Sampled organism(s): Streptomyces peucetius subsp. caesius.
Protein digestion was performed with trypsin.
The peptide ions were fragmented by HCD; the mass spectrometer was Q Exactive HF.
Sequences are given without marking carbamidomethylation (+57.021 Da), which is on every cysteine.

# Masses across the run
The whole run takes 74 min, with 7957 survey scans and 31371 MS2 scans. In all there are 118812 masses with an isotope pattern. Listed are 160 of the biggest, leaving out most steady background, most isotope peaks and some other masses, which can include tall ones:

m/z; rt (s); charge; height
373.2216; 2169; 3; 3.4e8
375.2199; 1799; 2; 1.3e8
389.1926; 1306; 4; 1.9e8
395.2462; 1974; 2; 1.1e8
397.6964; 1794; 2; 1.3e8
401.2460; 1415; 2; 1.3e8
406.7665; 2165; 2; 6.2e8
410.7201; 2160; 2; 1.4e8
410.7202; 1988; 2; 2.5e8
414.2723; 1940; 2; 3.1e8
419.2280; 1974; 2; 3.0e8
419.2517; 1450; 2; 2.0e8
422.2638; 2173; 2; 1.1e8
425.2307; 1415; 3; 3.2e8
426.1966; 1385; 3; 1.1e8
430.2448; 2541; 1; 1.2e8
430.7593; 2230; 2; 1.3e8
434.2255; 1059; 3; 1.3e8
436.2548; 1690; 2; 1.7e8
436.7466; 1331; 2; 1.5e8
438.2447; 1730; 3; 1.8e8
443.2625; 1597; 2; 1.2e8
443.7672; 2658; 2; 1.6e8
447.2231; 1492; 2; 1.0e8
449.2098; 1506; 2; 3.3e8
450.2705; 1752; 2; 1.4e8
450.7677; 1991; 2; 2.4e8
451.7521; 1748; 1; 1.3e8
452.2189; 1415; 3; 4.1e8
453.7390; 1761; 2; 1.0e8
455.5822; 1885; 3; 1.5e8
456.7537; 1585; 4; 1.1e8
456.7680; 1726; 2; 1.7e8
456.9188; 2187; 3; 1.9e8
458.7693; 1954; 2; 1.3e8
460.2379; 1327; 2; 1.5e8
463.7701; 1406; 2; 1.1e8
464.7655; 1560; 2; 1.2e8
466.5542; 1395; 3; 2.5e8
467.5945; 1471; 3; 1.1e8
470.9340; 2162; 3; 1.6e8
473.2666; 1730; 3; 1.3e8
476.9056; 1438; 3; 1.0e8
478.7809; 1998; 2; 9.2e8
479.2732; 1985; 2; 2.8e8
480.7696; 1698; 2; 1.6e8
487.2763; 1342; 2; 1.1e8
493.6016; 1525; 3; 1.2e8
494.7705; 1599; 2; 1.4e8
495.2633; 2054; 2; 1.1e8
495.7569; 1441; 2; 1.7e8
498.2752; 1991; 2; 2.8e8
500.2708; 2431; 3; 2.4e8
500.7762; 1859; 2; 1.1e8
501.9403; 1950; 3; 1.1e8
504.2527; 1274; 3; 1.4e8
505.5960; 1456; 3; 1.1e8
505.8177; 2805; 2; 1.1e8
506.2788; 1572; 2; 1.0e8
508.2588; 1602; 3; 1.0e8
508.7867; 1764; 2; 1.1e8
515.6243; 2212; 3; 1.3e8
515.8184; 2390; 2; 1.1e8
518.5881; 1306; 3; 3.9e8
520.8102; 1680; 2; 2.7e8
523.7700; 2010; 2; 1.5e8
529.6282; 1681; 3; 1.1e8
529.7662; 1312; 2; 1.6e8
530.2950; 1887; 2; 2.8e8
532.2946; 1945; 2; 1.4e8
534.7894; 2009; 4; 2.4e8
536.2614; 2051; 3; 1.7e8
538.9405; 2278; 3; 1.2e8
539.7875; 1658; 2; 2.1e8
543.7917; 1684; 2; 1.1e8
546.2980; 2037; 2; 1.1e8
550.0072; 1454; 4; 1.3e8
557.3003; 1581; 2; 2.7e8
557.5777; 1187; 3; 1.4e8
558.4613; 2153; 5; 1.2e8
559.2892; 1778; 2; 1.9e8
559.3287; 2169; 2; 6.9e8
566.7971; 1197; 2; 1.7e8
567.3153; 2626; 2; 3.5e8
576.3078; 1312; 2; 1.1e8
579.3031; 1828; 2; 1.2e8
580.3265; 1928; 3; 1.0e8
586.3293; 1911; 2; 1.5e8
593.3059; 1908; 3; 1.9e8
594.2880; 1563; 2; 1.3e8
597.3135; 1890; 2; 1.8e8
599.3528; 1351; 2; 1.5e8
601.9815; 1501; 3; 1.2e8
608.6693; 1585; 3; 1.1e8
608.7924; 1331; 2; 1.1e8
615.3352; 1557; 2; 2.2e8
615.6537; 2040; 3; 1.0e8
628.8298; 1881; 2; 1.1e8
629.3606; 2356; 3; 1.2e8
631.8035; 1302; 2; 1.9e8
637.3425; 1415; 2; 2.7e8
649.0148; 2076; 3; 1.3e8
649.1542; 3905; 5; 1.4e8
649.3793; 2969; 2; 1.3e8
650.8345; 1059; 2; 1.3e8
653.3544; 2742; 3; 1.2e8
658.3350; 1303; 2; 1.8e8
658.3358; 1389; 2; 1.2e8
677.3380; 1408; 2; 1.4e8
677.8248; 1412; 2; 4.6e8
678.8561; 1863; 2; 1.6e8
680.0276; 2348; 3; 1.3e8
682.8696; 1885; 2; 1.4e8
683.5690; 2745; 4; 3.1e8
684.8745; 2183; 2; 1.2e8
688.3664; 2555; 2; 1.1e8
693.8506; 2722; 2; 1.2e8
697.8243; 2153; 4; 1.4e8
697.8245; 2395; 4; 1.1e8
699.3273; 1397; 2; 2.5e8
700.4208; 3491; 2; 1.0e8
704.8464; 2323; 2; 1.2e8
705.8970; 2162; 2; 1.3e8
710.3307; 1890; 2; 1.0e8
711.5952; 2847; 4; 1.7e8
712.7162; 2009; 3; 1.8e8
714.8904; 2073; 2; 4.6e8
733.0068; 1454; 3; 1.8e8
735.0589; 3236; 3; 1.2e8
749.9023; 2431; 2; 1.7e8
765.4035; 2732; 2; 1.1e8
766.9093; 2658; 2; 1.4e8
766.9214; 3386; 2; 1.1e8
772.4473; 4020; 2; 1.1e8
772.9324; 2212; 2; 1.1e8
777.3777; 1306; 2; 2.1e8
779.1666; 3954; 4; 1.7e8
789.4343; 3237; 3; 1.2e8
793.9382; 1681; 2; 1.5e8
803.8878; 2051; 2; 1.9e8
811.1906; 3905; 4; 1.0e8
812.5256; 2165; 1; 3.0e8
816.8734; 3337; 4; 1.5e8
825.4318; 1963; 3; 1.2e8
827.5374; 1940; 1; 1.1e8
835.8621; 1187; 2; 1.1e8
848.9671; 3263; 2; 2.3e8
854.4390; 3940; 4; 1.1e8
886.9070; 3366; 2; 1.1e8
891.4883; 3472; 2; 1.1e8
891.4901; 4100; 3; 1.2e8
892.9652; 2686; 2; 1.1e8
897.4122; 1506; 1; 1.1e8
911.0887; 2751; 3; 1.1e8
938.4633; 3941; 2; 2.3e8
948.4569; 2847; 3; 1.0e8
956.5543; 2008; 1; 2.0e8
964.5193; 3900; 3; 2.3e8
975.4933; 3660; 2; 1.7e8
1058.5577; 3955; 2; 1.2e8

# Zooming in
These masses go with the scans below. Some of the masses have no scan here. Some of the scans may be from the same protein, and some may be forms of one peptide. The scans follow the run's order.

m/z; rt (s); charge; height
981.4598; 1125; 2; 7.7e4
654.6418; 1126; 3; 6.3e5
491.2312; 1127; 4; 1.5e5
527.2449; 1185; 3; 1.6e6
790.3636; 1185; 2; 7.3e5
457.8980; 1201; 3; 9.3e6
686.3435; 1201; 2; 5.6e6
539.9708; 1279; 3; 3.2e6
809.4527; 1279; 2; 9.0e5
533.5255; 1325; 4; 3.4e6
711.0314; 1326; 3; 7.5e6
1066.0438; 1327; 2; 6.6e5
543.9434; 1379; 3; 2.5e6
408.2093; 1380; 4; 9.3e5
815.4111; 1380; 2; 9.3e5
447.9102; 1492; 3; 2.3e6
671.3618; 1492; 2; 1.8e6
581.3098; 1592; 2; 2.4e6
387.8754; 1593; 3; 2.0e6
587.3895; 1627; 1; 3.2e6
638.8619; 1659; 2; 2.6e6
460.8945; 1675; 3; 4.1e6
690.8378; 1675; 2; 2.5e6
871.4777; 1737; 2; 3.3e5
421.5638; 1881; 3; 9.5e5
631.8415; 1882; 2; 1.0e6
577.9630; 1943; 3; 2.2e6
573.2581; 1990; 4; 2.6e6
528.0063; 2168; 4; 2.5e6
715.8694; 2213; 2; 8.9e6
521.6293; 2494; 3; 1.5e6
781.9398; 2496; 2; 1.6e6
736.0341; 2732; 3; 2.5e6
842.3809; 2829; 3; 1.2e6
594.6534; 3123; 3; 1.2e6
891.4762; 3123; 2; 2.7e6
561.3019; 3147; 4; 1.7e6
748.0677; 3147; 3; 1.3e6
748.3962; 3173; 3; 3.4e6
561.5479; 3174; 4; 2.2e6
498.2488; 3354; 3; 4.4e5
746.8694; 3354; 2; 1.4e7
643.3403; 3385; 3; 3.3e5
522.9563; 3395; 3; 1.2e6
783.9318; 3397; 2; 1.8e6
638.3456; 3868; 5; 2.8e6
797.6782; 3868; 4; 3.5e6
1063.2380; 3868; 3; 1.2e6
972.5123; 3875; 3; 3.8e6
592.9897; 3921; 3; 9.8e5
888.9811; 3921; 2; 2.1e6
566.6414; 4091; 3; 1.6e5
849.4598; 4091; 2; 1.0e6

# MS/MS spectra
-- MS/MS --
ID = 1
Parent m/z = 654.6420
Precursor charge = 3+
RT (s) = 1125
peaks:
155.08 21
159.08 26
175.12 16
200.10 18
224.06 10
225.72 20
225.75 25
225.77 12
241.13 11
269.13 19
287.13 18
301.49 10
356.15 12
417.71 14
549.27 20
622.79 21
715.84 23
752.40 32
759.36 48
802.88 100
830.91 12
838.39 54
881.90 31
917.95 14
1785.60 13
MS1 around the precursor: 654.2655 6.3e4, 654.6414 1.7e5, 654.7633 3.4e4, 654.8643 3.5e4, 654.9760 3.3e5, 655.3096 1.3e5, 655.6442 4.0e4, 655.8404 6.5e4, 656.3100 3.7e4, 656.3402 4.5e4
What each peak is: y1 = 175.12; y5 = 549.27; y7^2 = 417.71; y11^2 = 622.79; y13^2 = 715.84; y14^2 = 759.36; y15^2 = 802.88; y16^2 = 838.39; y17^2 = 881.90; b3 = 200.10; b4 = 287.13; b4-H2O = 269.13; int AS = 159.08
Rank 1: GAASASSSVSHGEERPYGGR, probability 0.90

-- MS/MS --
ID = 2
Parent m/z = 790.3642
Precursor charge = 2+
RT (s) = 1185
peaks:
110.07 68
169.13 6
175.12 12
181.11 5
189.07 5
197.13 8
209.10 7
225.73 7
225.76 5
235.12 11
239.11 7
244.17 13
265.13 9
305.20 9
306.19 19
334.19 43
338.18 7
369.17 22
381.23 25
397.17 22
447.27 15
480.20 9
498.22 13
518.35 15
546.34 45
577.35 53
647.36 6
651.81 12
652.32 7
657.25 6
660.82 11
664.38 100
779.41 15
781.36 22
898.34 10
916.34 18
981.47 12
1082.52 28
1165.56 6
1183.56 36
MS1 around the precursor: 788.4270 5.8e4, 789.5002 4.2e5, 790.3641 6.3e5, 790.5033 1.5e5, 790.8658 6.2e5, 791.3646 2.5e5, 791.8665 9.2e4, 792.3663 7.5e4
What each peak is: y1 = 175.12; y2 = 338.18; y5 = 664.38; y6 = 779.41; y8 = 981.47; y9 = 1082.52; y10 = 1183.56; y11^2 = 660.82; b2 = 189.07; b4 = 397.17; b5 = 498.22; b9 = 916.34; y5-NH3 = 647.36; y10-H2O = 1165.56; y11-H2O^2 = 651.81; b5-H2O = 480.20; b9-H2O = 898.34; a4 = 369.17; parent-H2O^2 = 781.36; int AH-CO = 181.11; int AH = 209.10; int HT = 239.11; H immonium = 110.07
Rank 1: MGAHTTSDDPTKYR, probability 0.99

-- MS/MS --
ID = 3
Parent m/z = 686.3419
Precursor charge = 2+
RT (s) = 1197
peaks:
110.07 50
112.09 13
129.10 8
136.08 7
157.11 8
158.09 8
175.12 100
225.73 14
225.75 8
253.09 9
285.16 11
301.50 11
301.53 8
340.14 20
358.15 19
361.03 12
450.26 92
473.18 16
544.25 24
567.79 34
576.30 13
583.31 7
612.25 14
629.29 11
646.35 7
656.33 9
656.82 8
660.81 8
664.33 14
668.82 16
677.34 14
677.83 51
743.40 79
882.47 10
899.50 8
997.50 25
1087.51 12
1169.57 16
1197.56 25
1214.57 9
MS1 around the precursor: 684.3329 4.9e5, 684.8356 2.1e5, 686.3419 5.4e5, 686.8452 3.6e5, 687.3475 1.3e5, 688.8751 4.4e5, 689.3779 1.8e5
What each peak is: y1 = 175.12; y6 = 646.35; y7 = 743.40; y8 = 899.50; y8^2 = 450.26; y10^2 = 576.30; b3 = 358.15; b4 = 473.18; b11 = 1197.56; y1-H2O = 157.11; y1-NH3 = 158.09; y8-NH3 = 882.47; y10-NH3^2 = 567.79; b3-H2O = 340.14; b5-NH3 = 612.25; a11 = 1169.57; parent-NH3^2 = 677.83; int HD = 253.09; H immonium = 110.07; R-NH3 immonium = 112.09; Y immonium = 136.08
Rank 1: GYHDRPGLTAER, probability 0.99

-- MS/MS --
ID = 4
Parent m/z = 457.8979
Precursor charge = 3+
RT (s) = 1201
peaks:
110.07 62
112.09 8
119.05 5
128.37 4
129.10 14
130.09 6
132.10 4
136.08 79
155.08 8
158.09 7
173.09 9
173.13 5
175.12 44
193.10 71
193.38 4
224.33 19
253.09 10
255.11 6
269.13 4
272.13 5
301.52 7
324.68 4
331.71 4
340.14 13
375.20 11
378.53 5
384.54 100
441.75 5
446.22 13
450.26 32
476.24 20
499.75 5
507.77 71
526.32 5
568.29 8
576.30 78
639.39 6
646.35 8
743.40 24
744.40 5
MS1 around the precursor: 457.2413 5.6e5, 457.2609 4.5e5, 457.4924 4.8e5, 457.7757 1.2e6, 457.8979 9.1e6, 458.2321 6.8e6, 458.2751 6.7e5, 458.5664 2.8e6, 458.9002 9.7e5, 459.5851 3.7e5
Same neutral mass as scan 3, in a different charge state and at about the same time. Shared peaks include that scan's y1, y6, y7, y8^2 and y10^2.
What each peak is: y1 = 175.12; y3 = 375.20; y4 = 476.24; y6 = 646.35; y7 = 743.40; y8^2 = 450.26; y9^2 = 507.77; y10^2 = 576.30; y10^3 = 384.54; y1-NH3 = 158.09; y8-NH3^2 = 441.75; b3-H2O = 340.14; a2 = 193.10; int PG = 155.08; int TA = 173.09; int HD = 253.09; int DR = 272.13; H immonium = 110.07; R-NH3 immonium = 112.09; Y immonium = 136.08
Rank 1: GYHDRPGLTAER, probability 0.99

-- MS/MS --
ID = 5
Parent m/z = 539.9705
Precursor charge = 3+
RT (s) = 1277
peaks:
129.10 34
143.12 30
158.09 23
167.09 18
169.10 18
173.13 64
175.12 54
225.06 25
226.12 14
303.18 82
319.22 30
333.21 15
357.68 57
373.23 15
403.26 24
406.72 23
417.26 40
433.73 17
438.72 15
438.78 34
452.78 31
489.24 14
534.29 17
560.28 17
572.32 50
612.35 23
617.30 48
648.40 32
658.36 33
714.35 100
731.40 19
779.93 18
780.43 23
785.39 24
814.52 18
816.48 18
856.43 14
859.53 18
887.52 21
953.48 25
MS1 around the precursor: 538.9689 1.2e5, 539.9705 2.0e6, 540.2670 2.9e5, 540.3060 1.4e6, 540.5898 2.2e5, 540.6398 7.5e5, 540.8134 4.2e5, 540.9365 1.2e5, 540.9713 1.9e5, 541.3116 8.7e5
What each peak is: y1 = 175.12; y3 = 303.18; y5 = 489.24; y6 = 560.28; y7 = 617.30; y8 = 714.35; y8^2 = 357.68; y9 = 785.39; y10 = 856.43; y11 = 953.48; y16^2 = 731.40; b6^2 = 333.21; b8^2 = 417.26; b9^2 = 452.78; b14^2 = 658.36; y1-NH3 = 158.09; b6-NH3 = 648.40; b7-NH3^2 = 373.23; b8-NH3 = 816.48; b9-NH3 = 887.52; parent-NH3^3 = 534.29; int PA = 169.10; int APG = 226.12
Rank 1: RIRPAAPAAPGAGEAGR, probability 0.99

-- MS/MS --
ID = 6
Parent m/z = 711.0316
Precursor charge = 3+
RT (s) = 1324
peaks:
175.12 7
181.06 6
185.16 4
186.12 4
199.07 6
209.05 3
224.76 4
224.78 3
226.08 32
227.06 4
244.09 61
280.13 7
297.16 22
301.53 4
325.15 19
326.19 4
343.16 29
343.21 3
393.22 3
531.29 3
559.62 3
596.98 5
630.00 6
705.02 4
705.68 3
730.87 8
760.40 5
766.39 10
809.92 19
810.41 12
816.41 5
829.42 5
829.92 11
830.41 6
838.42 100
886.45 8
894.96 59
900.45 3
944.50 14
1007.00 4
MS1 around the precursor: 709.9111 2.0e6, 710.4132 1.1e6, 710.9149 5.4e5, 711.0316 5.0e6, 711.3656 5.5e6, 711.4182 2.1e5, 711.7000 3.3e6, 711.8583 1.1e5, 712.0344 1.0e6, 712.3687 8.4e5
What each peak is: y1 = 175.12; y3 = 343.21; y5 = 531.29; y7 = 760.40; y13^2 = 730.87; y14^2 = 766.39; y15^2 = 809.92; y16^2 = 838.42; y17^2 = 894.96; y17^3 = 596.98; y18^2 = 944.50; y18^3 = 630.00; b2 = 244.09; b3 = 343.16; b9 = 829.42; y3-NH3 = 326.19; y16-NH3^2 = 829.92; y17-NH3^2 = 886.45; b2-H2O = 226.08; b2-NH3 = 227.06; b3-H2O = 325.15; parent-H2O^3 = 705.02
Rank 1: ENVIGSASAKREEQTSTPAR, probability 0.99

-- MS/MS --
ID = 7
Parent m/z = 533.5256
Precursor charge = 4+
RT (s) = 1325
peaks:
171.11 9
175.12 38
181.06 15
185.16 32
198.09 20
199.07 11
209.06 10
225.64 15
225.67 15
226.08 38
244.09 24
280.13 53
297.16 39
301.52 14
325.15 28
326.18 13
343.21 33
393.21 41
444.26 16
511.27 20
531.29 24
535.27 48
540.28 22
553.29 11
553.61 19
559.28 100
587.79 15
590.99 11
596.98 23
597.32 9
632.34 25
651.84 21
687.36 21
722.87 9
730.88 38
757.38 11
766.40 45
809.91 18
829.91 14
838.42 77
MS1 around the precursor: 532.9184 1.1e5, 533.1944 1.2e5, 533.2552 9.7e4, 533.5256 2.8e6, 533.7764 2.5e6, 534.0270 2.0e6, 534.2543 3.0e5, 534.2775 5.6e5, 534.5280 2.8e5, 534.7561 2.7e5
The same neutral mass as scan 6, in a different charge state and at about the same time. Recurring here: scan 6's y1, y3, y5, y13^2, y14^2, y15^2, y16^2 and y17^3.
What each peak is: y1 = 175.12; y3 = 343.21; y4 = 444.26; y5 = 531.29; y6 = 632.34; y10^2 = 587.79; y11^2 = 651.84; y12^2 = 687.36; y13^2 = 730.88; y14^2 = 766.40; y14^3 = 511.27; y15^2 = 809.91; y15^3 = 540.28; y16^2 = 838.42; y16^3 = 559.28; y17^3 = 596.98; b2 = 244.09; y3-NH3 = 326.18; y14-H2O^2 = 757.38; y16-NH3^2 = 829.91; b2-H2O = 226.08; b3-H2O = 325.15; int IG = 171.11
Rank 1: ENVIGSASAKREEQTSTPAR, probability 0.99

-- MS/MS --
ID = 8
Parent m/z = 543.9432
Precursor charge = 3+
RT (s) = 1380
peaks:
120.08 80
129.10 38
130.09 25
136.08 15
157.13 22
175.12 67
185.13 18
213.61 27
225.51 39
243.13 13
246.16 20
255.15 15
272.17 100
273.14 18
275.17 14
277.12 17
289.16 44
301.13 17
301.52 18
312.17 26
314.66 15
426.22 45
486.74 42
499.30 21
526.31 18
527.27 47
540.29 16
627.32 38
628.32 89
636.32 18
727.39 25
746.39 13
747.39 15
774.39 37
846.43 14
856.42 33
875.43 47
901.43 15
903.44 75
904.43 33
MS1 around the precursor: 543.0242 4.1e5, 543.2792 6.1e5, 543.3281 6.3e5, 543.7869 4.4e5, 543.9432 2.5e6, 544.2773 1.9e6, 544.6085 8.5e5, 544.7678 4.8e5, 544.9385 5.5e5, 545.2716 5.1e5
What each peak is: y1 = 175.12; y3 = 289.16; y4 = 426.22; y4^2 = 213.61; y5 = 527.27; y6 = 628.32; y6^2 = 314.66; y7 = 727.39; y8 = 856.42; b5 = 540.29; b6 = 627.32; b7 = 774.39; b8 = 903.44; a7 = 746.39; a8 = 875.43; int FE = 277.12; F immonium = 120.08
Rank 1: RTPQGSFEVTTHGGR, probability 0.99

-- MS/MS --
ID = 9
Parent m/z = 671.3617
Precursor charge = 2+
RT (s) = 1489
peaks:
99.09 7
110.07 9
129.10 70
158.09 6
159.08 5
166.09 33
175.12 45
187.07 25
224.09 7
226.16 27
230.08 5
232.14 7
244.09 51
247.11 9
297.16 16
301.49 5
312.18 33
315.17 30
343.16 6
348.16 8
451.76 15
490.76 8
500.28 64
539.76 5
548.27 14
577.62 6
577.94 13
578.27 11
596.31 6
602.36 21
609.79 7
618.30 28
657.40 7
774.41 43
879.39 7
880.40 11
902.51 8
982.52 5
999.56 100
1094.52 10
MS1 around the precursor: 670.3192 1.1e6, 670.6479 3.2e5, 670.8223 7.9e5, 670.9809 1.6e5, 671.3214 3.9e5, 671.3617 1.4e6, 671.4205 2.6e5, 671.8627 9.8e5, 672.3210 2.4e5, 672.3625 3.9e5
What each peak is: y1 = 175.12; y6 = 602.36; y8 = 774.41; y9 = 902.51; y9^2 = 451.76; y10 = 999.56; y10^2 = 500.28; b2 = 187.07; b3 = 244.09; b4 = 343.16; y1-NH3 = 158.09; a2 = 159.08; a4 = 315.17; int PK = 226.16
Rank 1: GEGVPKGDALATAR, probability 0.99

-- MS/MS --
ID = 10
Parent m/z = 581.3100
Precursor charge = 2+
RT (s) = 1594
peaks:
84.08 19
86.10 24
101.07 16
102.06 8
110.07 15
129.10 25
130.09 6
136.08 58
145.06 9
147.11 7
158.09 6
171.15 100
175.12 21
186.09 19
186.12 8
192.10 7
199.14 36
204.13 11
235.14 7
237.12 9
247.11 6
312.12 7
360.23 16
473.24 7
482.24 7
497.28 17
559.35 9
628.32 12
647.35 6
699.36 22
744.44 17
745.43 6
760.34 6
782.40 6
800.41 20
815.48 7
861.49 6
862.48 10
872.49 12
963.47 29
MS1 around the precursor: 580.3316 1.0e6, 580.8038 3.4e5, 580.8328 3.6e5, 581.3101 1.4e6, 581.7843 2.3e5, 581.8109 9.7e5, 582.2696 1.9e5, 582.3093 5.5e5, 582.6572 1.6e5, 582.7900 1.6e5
What each peak is: y1 = 147.11; y2 = 204.13; y4 = 360.23; y5 = 497.28; y6 = 628.32; y7 = 699.36; y8 = 800.41; y9 = 963.47; y9^2 = 482.24; b2 = 199.14; y1-H2O = 129.10; y1-NH3 = 130.09; y2-H2O = 186.12; y8-H2O = 782.40; y9-H2O^2 = 473.24; a2 = 171.15; K-NH3 immonium = 84.08; H immonium = 110.07; Y immonium = 136.08
Rank 1: VVYTAMHGVGK, probability 0.99

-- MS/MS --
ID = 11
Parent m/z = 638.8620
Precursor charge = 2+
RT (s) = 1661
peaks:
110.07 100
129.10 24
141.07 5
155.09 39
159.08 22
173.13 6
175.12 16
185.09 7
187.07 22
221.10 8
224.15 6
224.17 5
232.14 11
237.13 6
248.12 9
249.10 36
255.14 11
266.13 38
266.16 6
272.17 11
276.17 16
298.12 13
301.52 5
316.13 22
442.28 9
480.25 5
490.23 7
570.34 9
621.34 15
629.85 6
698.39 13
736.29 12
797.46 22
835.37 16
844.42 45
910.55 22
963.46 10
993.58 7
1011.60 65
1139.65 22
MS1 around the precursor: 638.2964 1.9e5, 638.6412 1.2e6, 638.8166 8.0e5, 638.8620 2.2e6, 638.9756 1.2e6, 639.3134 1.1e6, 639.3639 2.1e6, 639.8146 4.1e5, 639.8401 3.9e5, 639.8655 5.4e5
What each peak is: y1 = 175.12; y2 = 272.17; y4 = 442.28; y5 = 570.34; y6 = 698.39; y7 = 797.46; y8 = 910.55; y9 = 1011.60; y10 = 1139.65; b2 = 266.13; b4 = 480.25; y2-NH3 = 255.14; y9-H2O = 993.58; b2-H2O = 248.12; b2-NH3 = 249.10; parent-H2O^2 = 629.85; H immonium = 110.07
Rank 1: HQTIVQQGLPR, probability 0.99

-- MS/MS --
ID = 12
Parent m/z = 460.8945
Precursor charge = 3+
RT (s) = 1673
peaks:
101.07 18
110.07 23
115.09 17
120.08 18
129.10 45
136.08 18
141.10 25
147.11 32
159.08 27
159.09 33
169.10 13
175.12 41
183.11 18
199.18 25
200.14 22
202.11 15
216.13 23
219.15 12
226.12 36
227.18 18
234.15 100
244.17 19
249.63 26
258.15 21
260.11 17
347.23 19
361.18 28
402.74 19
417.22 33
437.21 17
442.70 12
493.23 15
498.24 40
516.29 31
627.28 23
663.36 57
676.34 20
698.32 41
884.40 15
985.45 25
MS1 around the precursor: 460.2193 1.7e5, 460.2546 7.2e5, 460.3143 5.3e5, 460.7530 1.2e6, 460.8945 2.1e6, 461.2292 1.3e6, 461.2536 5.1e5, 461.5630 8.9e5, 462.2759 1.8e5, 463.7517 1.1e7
What each peak is: y1 = 175.12; y3 = 361.18; y4 = 498.24; y4^2 = 249.63; y5 = 627.28; y6 = 698.32; y7 = 884.40; y7^2 = 442.70; y8 = 985.45; y8^2 = 493.23; y11^3 = 437.21; b2 = 169.10; a2 = 141.10; Q immonium = 101.07; H immonium = 110.07; W immonium = 159.09
Rank 1: APQVTWAEHGER, probability 0.99
Likely also present: TGVFVGNAR, charge 2, m/z 460.75; its peaks: b2 = 159.08; b3 = 258.15; y4 = 417.22; y5 = 516.29; y6 = 663.36

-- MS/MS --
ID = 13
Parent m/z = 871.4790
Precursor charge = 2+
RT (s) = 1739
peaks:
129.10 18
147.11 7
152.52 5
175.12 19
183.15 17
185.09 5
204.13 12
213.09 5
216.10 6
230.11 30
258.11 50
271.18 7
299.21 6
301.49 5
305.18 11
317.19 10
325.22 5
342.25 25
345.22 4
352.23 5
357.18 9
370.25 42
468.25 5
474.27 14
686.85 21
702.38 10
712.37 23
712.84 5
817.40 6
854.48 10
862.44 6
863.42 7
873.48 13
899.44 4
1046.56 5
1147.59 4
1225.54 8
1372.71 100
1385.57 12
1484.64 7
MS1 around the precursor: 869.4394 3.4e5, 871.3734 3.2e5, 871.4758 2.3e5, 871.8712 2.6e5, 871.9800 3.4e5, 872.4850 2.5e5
What each peak is: y1 = 175.12; y3 = 345.22; y4 = 474.27; y6 = 702.38; y7 = 817.40; y9 = 1046.56; y10 = 1147.59; y13 = 1372.71; y13^2 = 686.85; b3 = 271.18; b4 = 370.25; b4-H2O = 352.23; a4 = 342.25; int GAT = 230.11
Rank 1: KAAVPGATTKDLDEVAR, probability 0.99

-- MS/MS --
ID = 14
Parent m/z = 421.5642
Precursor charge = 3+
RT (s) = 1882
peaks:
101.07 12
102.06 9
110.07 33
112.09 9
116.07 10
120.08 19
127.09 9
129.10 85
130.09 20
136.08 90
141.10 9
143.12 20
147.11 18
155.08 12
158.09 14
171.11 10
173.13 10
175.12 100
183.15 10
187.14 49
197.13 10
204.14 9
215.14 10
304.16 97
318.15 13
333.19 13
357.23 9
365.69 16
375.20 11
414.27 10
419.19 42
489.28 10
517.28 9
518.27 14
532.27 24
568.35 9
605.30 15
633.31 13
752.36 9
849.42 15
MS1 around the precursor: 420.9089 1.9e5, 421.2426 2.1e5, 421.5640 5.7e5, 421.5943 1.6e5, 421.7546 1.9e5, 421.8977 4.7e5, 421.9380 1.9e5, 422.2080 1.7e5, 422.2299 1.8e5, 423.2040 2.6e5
What each peak is: y1 = 175.12; y2 = 304.16; y3 = 419.19; y4 = 532.27; y6 = 752.36; y7 = 849.42; b2 = 215.14; b4 = 414.27; b6 = 568.35; y1-NH3 = 158.09; b2-H2O = 197.13; a2 = 187.14; int PG-CO = 127.09; int PG = 155.08; int PGY = 318.15; E immonium = 102.06; R-NH3 immonium = 112.09; Y immonium = 136.08
Rank 1: TLKAPGYLDER, probability 0.99

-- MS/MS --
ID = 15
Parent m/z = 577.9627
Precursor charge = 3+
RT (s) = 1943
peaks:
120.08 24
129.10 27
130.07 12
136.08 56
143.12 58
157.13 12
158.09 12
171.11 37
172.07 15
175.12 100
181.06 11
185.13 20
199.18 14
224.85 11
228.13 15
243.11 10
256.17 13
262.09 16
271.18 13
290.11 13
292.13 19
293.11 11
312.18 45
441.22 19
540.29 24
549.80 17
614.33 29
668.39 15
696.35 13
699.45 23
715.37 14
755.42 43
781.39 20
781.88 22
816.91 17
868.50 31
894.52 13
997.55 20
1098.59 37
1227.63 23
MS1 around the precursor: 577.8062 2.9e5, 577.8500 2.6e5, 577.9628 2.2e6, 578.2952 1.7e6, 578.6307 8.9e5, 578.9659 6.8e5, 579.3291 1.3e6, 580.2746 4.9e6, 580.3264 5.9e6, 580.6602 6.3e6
What each peak is: y1 = 175.12; y2 = 312.18; y3 = 441.22; y4 = 540.29; y5 = 668.39; y6 = 755.42; y7 = 868.50; y8 = 997.55; y9 = 1098.59; y9^2 = 549.80; y10 = 1227.63; y10^2 = 614.33; y13^2 = 781.39; y14^2 = 816.91; b2 = 171.11; b3 = 228.13; y1-NH3 = 158.09; a2 = 143.12; int GN = 172.07; int AGN = 243.11; int YE = 293.11; Y immonium = 136.08
Rank 1: VAGNYETELSKVEHR, probability 0.99

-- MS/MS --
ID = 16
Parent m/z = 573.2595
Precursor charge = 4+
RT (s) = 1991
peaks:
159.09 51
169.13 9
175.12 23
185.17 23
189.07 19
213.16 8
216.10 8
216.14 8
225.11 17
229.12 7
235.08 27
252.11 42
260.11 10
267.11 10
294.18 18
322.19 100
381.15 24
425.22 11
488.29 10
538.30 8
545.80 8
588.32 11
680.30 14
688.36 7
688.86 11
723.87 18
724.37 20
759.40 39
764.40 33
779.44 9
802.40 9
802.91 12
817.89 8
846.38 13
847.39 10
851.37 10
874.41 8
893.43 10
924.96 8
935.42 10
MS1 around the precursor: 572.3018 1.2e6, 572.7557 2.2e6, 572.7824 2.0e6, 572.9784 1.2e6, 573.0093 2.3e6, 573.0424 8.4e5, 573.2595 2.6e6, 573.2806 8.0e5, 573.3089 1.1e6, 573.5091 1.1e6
What each peak is: nothing assigned
Rank 1: no peptide assigned
A peptide near this m/z would explain some peaks: NHEPEIMFK, charge 2, m/z 572.78; its peaks: b2 = 252.11; y2 = 294.18; b3 = 381.15; y3 = 425.22; y4 = 538.30; y6 = 764.40; b7 = 851.37

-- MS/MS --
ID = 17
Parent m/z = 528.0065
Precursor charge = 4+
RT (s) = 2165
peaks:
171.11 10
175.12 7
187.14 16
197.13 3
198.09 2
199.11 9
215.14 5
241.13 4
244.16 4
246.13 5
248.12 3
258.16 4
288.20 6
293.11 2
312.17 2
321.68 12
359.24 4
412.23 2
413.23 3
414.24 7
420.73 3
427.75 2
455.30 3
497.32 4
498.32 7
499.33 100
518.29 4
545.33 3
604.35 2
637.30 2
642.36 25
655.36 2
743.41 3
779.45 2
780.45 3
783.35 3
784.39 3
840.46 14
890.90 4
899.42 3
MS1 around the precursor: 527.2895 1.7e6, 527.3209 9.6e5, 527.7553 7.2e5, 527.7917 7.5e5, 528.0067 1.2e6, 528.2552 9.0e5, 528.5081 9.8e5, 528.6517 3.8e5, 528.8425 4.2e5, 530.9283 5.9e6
What each peak is: y1 = 175.12; y2 = 288.20; y4 = 518.29; y5 = 655.36; y7 = 899.42; y10^2 = 637.30; y12^2 = 783.35; y15^2 = 890.90; b2 = 215.14; b2-H2O = 197.13; a2 = 187.14
Rank 1: ITIGSAYEMDKDEHTEIR at M+1, probability 0.99

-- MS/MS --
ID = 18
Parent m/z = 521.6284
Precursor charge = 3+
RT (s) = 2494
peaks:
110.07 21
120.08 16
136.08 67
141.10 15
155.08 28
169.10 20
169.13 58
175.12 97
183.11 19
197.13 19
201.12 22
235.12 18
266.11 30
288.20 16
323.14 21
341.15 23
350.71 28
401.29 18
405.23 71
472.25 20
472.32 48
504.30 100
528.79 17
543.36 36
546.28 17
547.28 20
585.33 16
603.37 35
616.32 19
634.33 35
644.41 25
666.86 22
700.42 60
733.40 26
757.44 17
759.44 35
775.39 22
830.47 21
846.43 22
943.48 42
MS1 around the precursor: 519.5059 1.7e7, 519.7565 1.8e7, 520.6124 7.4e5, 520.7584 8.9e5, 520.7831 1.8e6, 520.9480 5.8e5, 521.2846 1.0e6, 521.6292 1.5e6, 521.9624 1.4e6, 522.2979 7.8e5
What each peak is: y1 = 175.12; y2 = 288.20; y3 = 401.29; y4 = 472.32; y5 = 543.36; y6 = 644.41; y7 = 759.44; y8 = 830.47; b2 = 235.12; b6 = 634.33; b7 = 733.40; b11^2 = 546.28; b6-H2O = 616.32; H immonium = 110.07
Rank 1: HPQVTAVADTAALIR, probability 0.99

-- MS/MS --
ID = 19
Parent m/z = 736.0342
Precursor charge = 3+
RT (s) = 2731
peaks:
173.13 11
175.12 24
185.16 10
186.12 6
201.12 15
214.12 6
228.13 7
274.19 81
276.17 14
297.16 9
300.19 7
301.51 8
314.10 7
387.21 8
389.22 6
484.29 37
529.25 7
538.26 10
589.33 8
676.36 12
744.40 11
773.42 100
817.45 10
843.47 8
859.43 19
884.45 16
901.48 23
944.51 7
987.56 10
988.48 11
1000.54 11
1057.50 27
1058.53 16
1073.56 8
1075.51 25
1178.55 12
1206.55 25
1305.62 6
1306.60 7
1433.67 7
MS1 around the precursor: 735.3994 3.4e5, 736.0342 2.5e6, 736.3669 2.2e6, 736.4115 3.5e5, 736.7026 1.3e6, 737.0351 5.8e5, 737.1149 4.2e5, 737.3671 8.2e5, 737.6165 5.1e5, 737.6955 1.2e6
What each peak is: y1 = 175.12; y2 = 274.19; y3 = 389.22; y5 = 589.33; y6 = 676.36; y7 = 773.42; y7^2 = 387.21; y8 = 901.48; y9 = 1000.54; b4 = 484.29; b6 = 744.40; b7 = 859.43; b8 = 988.48; b9 = 1075.51; b9^2 = 538.26; b10 = 1206.55; b11 = 1305.62; b12 = 1433.67; y8-NH3 = 884.45; b9-H2O = 1057.50; b9-H2O^2 = 529.25; a10 = 1178.55; int SI-CO = 173.13; int SI = 201.12; int VQ = 228.13
Rank 1: VRIDPYDESMVQPSSIDVR, probability 0.99

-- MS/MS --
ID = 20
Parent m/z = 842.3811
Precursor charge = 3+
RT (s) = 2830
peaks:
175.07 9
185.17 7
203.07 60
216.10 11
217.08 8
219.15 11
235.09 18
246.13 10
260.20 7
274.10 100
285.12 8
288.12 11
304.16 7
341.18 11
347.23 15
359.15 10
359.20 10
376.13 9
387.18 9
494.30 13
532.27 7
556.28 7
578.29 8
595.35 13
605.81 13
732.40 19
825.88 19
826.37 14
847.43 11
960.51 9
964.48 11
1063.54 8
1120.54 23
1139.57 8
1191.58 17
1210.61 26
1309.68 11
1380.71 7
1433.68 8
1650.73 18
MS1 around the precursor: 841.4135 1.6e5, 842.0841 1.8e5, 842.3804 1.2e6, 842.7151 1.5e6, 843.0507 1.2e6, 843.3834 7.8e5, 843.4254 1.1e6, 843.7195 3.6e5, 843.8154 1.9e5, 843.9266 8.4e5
What each peak is: y2 = 260.20; y3 = 347.23; y4 = 494.30; y5 = 595.35; y6 = 732.40; y7 = 847.43; y8 = 960.51; y9 = 1120.54; y10 = 1191.58; y12 = 1433.68; y14 = 1650.73; y14^2 = 825.88; b2 = 203.07; b3 = 274.10; b4 = 387.18; a2 = 175.07; int NT = 216.10; int NTC = 376.13
Rank 1: SDAINTCIGCNQACLDHTFSLK, probability 0.99

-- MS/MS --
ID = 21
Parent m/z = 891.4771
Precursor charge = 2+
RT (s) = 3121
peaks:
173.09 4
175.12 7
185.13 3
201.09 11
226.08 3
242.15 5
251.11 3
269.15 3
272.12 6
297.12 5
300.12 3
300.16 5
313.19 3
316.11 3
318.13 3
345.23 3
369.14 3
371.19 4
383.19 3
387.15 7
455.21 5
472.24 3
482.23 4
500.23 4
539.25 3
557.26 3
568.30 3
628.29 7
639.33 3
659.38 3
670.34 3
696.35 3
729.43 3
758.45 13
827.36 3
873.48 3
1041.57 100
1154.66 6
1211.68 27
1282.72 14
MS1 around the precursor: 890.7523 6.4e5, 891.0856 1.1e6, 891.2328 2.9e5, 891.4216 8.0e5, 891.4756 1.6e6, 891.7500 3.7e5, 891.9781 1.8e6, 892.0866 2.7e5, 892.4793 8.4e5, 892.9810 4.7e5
What each peak is: y1 = 175.12; y3 = 345.23; y6 = 659.38; y7 = 758.45; y8 = 873.48; y10 = 1041.57; y11 = 1154.66; y12 = 1211.68; y13 = 1282.72; b2 = 201.09; b3 = 272.12; b4 = 387.15; b5 = 500.23; b7 = 628.29; b4-H2O = 369.14; b5-H2O = 482.23; a2 = 173.09; a5 = 472.24; int LA = 185.13; int LAG = 242.15; int ADL = 300.16; int EAD = 316.11; int ADLA = 371.19; int PADV = 383.19
Rank 1: AEADLAGLPADVSQVAVR, probability 0.99

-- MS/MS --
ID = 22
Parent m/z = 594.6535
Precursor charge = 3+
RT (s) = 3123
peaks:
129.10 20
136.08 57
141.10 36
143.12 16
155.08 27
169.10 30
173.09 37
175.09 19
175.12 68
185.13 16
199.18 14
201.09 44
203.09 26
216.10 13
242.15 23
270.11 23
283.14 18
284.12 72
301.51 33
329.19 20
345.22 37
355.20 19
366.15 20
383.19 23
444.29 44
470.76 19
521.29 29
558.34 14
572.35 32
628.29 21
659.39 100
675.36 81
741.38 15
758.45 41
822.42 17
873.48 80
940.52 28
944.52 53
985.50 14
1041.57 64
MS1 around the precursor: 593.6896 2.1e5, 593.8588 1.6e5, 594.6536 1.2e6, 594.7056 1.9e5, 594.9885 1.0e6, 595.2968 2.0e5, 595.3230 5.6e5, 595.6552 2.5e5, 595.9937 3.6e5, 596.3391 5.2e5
The same neutral mass as scan 21, at another charge and at about the same time. Recurring here: that scan's b2, b7, y1, y3, y6, y7, y8 and y10.
What each peak is: y1 = 175.12; y3 = 345.22; y4 = 444.29; y5 = 572.35; y6 = 659.39; y7 = 758.45; y8 = 873.48; y9 = 944.52; y10 = 1041.57; y10^2 = 521.29; b2 = 201.09; b7 = 628.29; b8 = 741.38; a2 = 173.09; int PA-CO = 141.10; int PA = 169.10; int LA = 185.13; int SQ = 216.10; int LAG = 242.15; int PAD = 284.12; int PADV = 383.19
Rank 1: AEADLAGLPADVSQVAVR, probability 0.99

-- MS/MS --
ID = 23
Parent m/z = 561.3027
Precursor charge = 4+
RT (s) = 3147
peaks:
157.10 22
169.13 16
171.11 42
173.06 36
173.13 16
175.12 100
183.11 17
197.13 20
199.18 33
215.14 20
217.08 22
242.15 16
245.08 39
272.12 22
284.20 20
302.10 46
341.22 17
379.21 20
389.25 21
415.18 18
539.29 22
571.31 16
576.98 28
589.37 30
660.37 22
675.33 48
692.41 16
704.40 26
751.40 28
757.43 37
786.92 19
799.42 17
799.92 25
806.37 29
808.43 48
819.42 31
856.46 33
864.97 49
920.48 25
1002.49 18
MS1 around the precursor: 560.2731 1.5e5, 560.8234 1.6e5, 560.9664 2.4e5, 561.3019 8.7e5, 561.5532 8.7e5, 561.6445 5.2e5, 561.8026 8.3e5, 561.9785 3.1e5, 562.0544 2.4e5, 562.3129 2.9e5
What each peak is: y1 = 175.12; y13^2 = 751.40; y14^2 = 808.43; y14^3 = 539.29; y15^2 = 864.97; y15^3 = 576.98; b2 = 157.10; b3 = 272.12; y7-H2O = 856.46; y9-H2O^2 = 571.31; y14-H2O^2 = 799.42; y14-NH3^2 = 799.92; int GDE = 302.10; int IIN = 341.22; int GDEI = 415.18
Rank 1: VGDEIINGTIAERLEEATRR, probability 0.90

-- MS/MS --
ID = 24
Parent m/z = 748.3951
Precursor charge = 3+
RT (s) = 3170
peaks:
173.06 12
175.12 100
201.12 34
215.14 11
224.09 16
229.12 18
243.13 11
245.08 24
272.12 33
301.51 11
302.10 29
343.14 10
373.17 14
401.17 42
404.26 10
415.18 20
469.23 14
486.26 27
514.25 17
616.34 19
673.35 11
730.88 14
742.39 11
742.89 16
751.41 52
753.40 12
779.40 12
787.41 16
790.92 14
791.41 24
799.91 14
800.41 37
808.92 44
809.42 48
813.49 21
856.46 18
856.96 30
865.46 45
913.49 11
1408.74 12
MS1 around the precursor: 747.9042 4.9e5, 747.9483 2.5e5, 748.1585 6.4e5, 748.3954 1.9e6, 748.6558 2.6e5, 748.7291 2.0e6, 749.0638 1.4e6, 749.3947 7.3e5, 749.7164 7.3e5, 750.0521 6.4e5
Compared with scan 23, the neutral mass is about 0.98 Da heavier. The peaks in common include scan 23's b3, y1 and y13^2. Shifted by that mass, divided by the ion's charge: scan 23's y14^2 to 808.92, y15^2 to 865.46.
What each peak is: y1 = 175.12; y13^2 = 751.41; y14^2 = 808.92; y15^2 = 865.46; b3 = 272.12; b4 = 401.17; b5 = 514.25; y7-H2O = 856.46; y13-NH3^2 = 742.89; y14-H2O^2 = 799.91; y14-NH3^2 = 800.41; y15-NH3^2 = 856.96; y16-NH3^2 = 913.49; a4 = 373.17; a5 = 486.26; parent-H2O^3 = 742.39; int GD = 173.06; int IN[+0.9840]-CO = 201.12; int TI = 215.14; int IN[+0.9840] = 229.12; int EI = 243.13; int DE = 245.08; int GDE = 302.10; int GDEI = 415.18; y14^2 isotope = 809.42
Rank 1: VGDEIIN[+0.9840]GTIAERLEEATRR, probability 0.90

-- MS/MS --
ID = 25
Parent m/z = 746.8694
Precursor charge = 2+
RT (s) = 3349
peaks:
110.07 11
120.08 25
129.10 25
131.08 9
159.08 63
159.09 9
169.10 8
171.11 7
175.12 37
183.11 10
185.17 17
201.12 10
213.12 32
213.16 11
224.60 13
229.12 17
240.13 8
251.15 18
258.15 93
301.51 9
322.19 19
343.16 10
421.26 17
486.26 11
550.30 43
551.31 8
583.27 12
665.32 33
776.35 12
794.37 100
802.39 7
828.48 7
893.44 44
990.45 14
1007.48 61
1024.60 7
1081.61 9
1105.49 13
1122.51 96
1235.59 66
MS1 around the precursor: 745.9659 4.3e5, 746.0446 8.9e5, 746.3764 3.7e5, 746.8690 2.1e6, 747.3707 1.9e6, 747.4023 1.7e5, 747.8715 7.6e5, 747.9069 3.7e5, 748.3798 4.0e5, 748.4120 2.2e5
What each peak is: y1 = 175.12; y2 = 322.19; y3 = 421.26; y4 = 550.30; y5 = 665.32; y6 = 794.37; y7 = 893.44; y8 = 1007.48; y9 = 1122.51; y10 = 1235.59; b2 = 159.08; b3 = 258.15; b5 = 486.26; y6-H2O = 776.35; y8-NH3 = 990.45; y9-NH3 = 1105.49; b3-H2O = 240.13; b6-NH3 = 583.27; a2 = 131.08; int VL-CO = 185.17; int LD-CO = 201.12; int VL = 213.16; int LD = 229.12; int LDN = 343.16; F immonium = 120.08
Rank 1: TGVLDNVEDEVFR, probability 0.99

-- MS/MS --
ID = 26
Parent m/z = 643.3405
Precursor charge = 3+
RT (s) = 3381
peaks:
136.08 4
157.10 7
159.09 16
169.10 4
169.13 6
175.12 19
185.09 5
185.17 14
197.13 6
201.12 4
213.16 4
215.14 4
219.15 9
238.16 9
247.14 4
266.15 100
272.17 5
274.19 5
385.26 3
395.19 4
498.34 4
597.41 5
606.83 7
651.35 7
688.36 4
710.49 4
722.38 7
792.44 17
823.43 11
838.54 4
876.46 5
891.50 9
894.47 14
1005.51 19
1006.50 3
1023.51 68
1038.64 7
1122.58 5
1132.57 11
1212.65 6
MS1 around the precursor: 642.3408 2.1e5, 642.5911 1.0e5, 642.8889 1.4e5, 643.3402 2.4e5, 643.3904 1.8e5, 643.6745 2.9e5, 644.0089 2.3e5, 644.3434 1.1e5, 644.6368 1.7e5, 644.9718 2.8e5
What each peak is: y1 = 175.12; y8 = 792.44; y9 = 891.50; y12 = 1212.65; y12^2 = 606.83; b2 = 213.16; a2 = 185.17; W immonium = 159.09
Rank 1: LVWTTDPSHVSAAFGLAR, probability 0.90

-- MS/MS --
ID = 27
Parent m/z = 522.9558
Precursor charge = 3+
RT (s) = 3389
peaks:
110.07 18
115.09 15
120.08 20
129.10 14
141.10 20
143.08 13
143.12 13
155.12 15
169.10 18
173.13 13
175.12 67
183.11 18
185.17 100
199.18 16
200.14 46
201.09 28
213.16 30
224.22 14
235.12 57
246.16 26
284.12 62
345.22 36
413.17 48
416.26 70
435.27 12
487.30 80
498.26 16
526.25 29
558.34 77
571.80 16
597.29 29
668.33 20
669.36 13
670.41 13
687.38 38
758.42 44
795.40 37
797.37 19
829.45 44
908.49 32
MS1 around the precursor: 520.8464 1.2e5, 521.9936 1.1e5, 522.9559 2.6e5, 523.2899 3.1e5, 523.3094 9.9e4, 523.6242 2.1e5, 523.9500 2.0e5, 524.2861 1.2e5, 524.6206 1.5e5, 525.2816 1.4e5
What each peak is: y1 = 175.12; y2 = 246.16; y3 = 345.22; y4 = 416.26; y5 = 487.30; y6 = 558.34; y7 = 687.38; y8 = 758.42; y9 = 829.45; b2 = 213.16; a2 = 185.17; int AA-CO = 115.09; int PA-CO = 141.10; int AA = 143.08; int PA = 169.10; int AE = 201.09; int PAD = 284.12; int PADE = 413.17; int PADEL = 526.25; int PADELA = 597.29
Rank 1: LVPADELAAEAAAVAR, probability 0.99

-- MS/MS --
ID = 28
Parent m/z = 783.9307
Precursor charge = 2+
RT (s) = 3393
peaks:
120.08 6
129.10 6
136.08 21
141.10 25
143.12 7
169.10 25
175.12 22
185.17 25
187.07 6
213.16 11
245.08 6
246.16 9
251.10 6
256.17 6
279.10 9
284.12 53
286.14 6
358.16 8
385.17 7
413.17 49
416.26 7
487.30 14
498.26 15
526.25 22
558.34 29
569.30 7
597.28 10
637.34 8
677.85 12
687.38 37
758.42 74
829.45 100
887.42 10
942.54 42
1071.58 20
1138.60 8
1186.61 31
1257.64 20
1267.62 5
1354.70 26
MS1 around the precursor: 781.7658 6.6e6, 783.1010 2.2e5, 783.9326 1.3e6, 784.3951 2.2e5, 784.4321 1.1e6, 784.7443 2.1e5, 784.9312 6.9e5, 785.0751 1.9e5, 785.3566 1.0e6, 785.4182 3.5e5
The same neutral mass as scan 27, at another charge and at about the same time. The peaks in common include that scan's y1, y2, y4, y5, y6, y7, y8 and y9.
What each peak is: y1 = 175.12; y2 = 246.16; y4 = 416.26; y5 = 487.30; y6 = 558.34; y7 = 687.38; y8 = 758.42; y9 = 829.45; y10 = 942.54; y11 = 1071.58; y12 = 1186.61; y13 = 1257.64; y14 = 1354.70; y14^2 = 677.85; b2 = 213.16; a2 = 185.17; int PA-CO = 141.10; int PA = 169.10; int AD = 187.07; int DE = 245.08; int LAA = 256.17; int PAD = 284.12; int DEL = 358.16; int PADE = 413.17; int PADEL = 526.25
Rank 1: LVPADELAAEAAAVAR, probability 0.99

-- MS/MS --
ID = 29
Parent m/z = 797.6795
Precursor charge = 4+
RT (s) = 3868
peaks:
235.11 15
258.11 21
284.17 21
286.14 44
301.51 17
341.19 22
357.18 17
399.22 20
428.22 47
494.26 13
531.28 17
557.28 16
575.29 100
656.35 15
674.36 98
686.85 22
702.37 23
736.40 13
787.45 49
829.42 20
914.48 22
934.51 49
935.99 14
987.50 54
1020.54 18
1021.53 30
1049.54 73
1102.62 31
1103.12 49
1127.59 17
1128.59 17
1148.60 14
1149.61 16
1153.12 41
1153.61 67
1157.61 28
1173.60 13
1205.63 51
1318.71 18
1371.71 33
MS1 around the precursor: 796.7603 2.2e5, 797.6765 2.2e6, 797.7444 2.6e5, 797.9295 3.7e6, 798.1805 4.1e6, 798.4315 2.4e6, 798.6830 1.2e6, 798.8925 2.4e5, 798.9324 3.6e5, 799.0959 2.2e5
What each peak is: y2 = 284.17; y3 = 341.19; y4 = 428.22; y5 = 575.29; y6 = 674.36; y7 = 787.45; y8 = 934.51; y9 = 1049.54; y10 = 1148.60; y11 = 1205.63; y12 = 1318.71; y21^2 = 1153.12; b20^2 = 1020.54; b22^2 = 1127.59; y5-H2O = 557.28; y6-H2O = 656.35; b26-H2O^2 = 1371.71; int FS = 235.11; int DAA = 258.11; int VDA = 286.14; int VDAA = 357.18; int LVDA = 399.22; y10 isotope = 1149.61
Rank 1: VLVDAAQSVPHRPVDVADLGVDFLVFSGHK, probability 0.90

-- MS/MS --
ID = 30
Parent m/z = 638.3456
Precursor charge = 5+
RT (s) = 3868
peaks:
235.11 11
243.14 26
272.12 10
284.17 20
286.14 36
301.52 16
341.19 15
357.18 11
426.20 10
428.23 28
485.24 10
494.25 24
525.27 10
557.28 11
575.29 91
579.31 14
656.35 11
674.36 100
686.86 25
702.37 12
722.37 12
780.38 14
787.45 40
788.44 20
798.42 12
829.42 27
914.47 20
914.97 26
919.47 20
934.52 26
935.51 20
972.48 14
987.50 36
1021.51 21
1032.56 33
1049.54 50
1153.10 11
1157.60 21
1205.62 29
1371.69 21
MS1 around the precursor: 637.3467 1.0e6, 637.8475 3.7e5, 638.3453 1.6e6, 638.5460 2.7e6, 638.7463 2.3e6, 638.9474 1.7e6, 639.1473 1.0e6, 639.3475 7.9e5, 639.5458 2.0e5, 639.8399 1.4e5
The same neutral mass as scan 29, at another charge and at about the same time. Recurring here: that scan's y4, y5, y6, y7, y8, y9, y11 and y21^2.
What each peak is: y2 = 284.17; y3 = 341.19; y4 = 428.23; y5 = 575.29; y6 = 674.36; y7 = 787.45; y8 = 934.52; y9 = 1049.54; y9^2 = 525.27; y11 = 1205.62; y21^2 = 1153.10; b18^2 = 935.51; y5-H2O = 557.28; y6-H2O = 656.35; int FS = 235.11; int GVD = 272.12; int VDA = 286.14; int VDAA = 357.18; int PHRPVD = 702.37
Rank 1: VLVDAAQSVPHRPVDVADLGVDFLVFSGHK, probability 0.90

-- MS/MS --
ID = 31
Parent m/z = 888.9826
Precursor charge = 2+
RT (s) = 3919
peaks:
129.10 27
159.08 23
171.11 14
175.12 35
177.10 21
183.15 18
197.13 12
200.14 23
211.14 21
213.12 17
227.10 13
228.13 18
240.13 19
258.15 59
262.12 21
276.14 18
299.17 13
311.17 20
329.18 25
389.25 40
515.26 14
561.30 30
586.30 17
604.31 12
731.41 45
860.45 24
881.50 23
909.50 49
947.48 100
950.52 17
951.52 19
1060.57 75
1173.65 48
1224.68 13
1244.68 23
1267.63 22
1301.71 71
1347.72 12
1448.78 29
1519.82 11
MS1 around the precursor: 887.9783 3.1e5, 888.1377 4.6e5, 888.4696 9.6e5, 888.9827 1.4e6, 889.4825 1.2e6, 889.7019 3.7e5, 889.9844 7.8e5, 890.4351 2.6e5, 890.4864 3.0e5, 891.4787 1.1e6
What each peak is: y1 = 175.12; y3 = 389.25; y5 = 561.30; y7 = 731.41; y8 = 860.45; y9 = 947.48; y10 = 1060.57; y11 = 1173.65; y12 = 1244.68; y13 = 1301.71; y14 = 1448.78; y15 = 1519.82; b2 = 159.08; b3 = 258.15; b4 = 329.18; b7 = 604.31; b3-H2O = 240.13; b4-H2O = 311.17; b6-H2O = 515.26; b7-H2O = 586.30; int AV = 171.11; int GIG = 228.13; int AFG = 276.14
Rank 1: SAVAFGALLSEGIGDTIR, probability 0.99

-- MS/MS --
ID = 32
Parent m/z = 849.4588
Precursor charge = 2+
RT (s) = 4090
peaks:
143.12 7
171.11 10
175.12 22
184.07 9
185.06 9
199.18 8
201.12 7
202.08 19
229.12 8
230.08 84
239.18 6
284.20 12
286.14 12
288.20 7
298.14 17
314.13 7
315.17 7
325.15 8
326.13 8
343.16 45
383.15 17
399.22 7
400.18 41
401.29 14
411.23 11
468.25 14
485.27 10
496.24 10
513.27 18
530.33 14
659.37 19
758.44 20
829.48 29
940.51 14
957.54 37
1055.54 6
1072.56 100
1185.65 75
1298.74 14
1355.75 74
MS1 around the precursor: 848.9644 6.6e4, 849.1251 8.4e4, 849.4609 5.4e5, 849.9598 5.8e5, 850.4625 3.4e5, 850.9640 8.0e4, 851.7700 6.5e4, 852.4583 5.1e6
What each peak is: y1 = 175.12; y2 = 288.20; y3 = 401.29; y4 = 530.33; y5 = 659.37; y6 = 758.44; y7 = 829.48; y8 = 957.54; y9 = 1072.56; y10 = 1185.65; y11 = 1298.74; y12 = 1355.75; b2 = 230.08; b3 = 343.16; b4 = 400.18; b5 = 513.27; y8-NH3 = 940.51; y9-NH3 = 1055.54; b3-H2O = 325.15; b3-NH3 = 326.13; b4-NH3 = 383.15; b5-NH3 = 496.24; a2 = 202.08; a3 = 315.17; a5 = 485.27; int IG-CO = 143.12; int IG = 171.11; int DI-CO = 201.12; int DI = 229.12; int IGL = 284.20; int DIG = 286.14; int DIGL = 399.22
Rank 1: NDIGLIDQAVEELLR, probability 0.99

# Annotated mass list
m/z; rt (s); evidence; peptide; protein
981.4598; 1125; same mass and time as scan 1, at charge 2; GAASASSSVSHGEERPYGGR; -
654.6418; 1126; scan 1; GAASASSSVSHGEERPYGGR; -
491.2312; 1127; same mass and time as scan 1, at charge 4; GAASASSSVSHGEERPYGGR; -
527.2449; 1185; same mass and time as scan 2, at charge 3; MGAHTTSDDPTKYR; -
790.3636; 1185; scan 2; MGAHTTSDDPTKYR; -
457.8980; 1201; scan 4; GYHDRPGLTAER; -
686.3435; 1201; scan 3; GYHDRPGLTAER; -
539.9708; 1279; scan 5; RIRPAAPAAPGAGEAGR; -
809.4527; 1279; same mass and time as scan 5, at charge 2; RIRPAAPAAPGAGEAGR; -
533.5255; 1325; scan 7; ENVIGSASAKREEQTSTPAR; -
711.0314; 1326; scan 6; ENVIGSASAKREEQTSTPAR; -
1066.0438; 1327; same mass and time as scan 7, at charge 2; ENVIGSASAKREEQTSTPAR; -
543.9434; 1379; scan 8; RTPQGSFEVTTHGGR; -
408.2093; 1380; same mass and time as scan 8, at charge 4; RTPQGSFEVTTHGGR; -
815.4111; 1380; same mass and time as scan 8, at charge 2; RTPQGSFEVTTHGGR; -
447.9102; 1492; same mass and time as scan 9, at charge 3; GEGVPKGDALATAR; -
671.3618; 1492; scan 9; GEGVPKGDALATAR; -
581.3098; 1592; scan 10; VVYTAMHGVGK; -
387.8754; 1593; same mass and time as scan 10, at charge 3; VVYTAMHGVGK; -
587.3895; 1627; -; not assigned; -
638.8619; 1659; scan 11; HQTIVQQGLPR; Putative cytochrome P450 (Q70AS0)
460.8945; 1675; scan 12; APQVTWAEHGER; -
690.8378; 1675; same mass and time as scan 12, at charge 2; APQVTWAEHGER; -
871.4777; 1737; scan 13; KAAVPGATTKDLDEVAR; -
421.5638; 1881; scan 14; TLKAPGYLDER; -
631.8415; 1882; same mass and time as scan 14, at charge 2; TLKAPGYLDER; -
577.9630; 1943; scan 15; VAGNYETELSKVEHR; -
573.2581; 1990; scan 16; not assigned; -
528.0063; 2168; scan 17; ITIGSAYEMDKDEHTEIR at M+1; -
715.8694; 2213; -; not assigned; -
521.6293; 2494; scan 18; HPQVTAVADTAALIR; -
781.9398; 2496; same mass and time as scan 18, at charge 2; HPQVTAVADTAALIR; -
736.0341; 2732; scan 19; VRIDPYDESMVQPSSIDVR; dcd
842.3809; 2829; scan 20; SDAINTCIGCNQACLDHTFSLK; -
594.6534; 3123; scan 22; AEADLAGLPADVSQVAVR; -
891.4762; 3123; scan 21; AEADLAGLPADVSQVAVR; -
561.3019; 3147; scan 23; VGDEIINGTIAERLEEATRR; -
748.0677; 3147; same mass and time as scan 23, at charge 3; VGDEIINGTIAERLEEATRR; -
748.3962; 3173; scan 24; VGDEIIN[+0.9840]GTIAERLEEATRR; -
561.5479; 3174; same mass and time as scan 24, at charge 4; VGDEIIN[+0.9840]GTIAERLEEATRR; -
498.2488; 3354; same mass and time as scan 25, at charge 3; TGVLDNVEDEVFR; -
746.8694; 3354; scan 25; TGVLDNVEDEVFR; -
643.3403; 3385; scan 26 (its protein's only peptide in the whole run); LVWTTDPSHVSAAFGLAR; non-specific serine/threonine protein kinase (A0ABY6I8I1) (rests on one peptide)
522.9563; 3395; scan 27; LVPADELAAEAAAVAR; -
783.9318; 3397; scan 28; LVPADELAAEAAAVAR; -
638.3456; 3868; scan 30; VLVDAAQSVPHRPVDVADLGVDFLVFSGHK; -
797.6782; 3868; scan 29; VLVDAAQSVPHRPVDVADLGVDFLVFSGHK; -
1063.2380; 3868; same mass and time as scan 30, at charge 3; VLVDAAQSVPHRPVDVADLGVDFLVFSGHK; -
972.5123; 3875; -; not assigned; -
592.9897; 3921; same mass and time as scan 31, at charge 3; SAVAFGALLSEGIGDTIR; -
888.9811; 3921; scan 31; SAVAFGALLSEGIGDTIR; -
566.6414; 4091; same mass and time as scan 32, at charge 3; NDIGLIDQAVEELLR; Putative cytochrome P450 (Q70AS0)
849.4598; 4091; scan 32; NDIGLIDQAVEELLR; Putative cytochrome P450 (Q70AS0)

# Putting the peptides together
- Scans 11 and 32: 2 peptides of Putative cytochrome P450 (cyp8812, Q70AS0). These scans cover residues 269-294 of its 407 residues.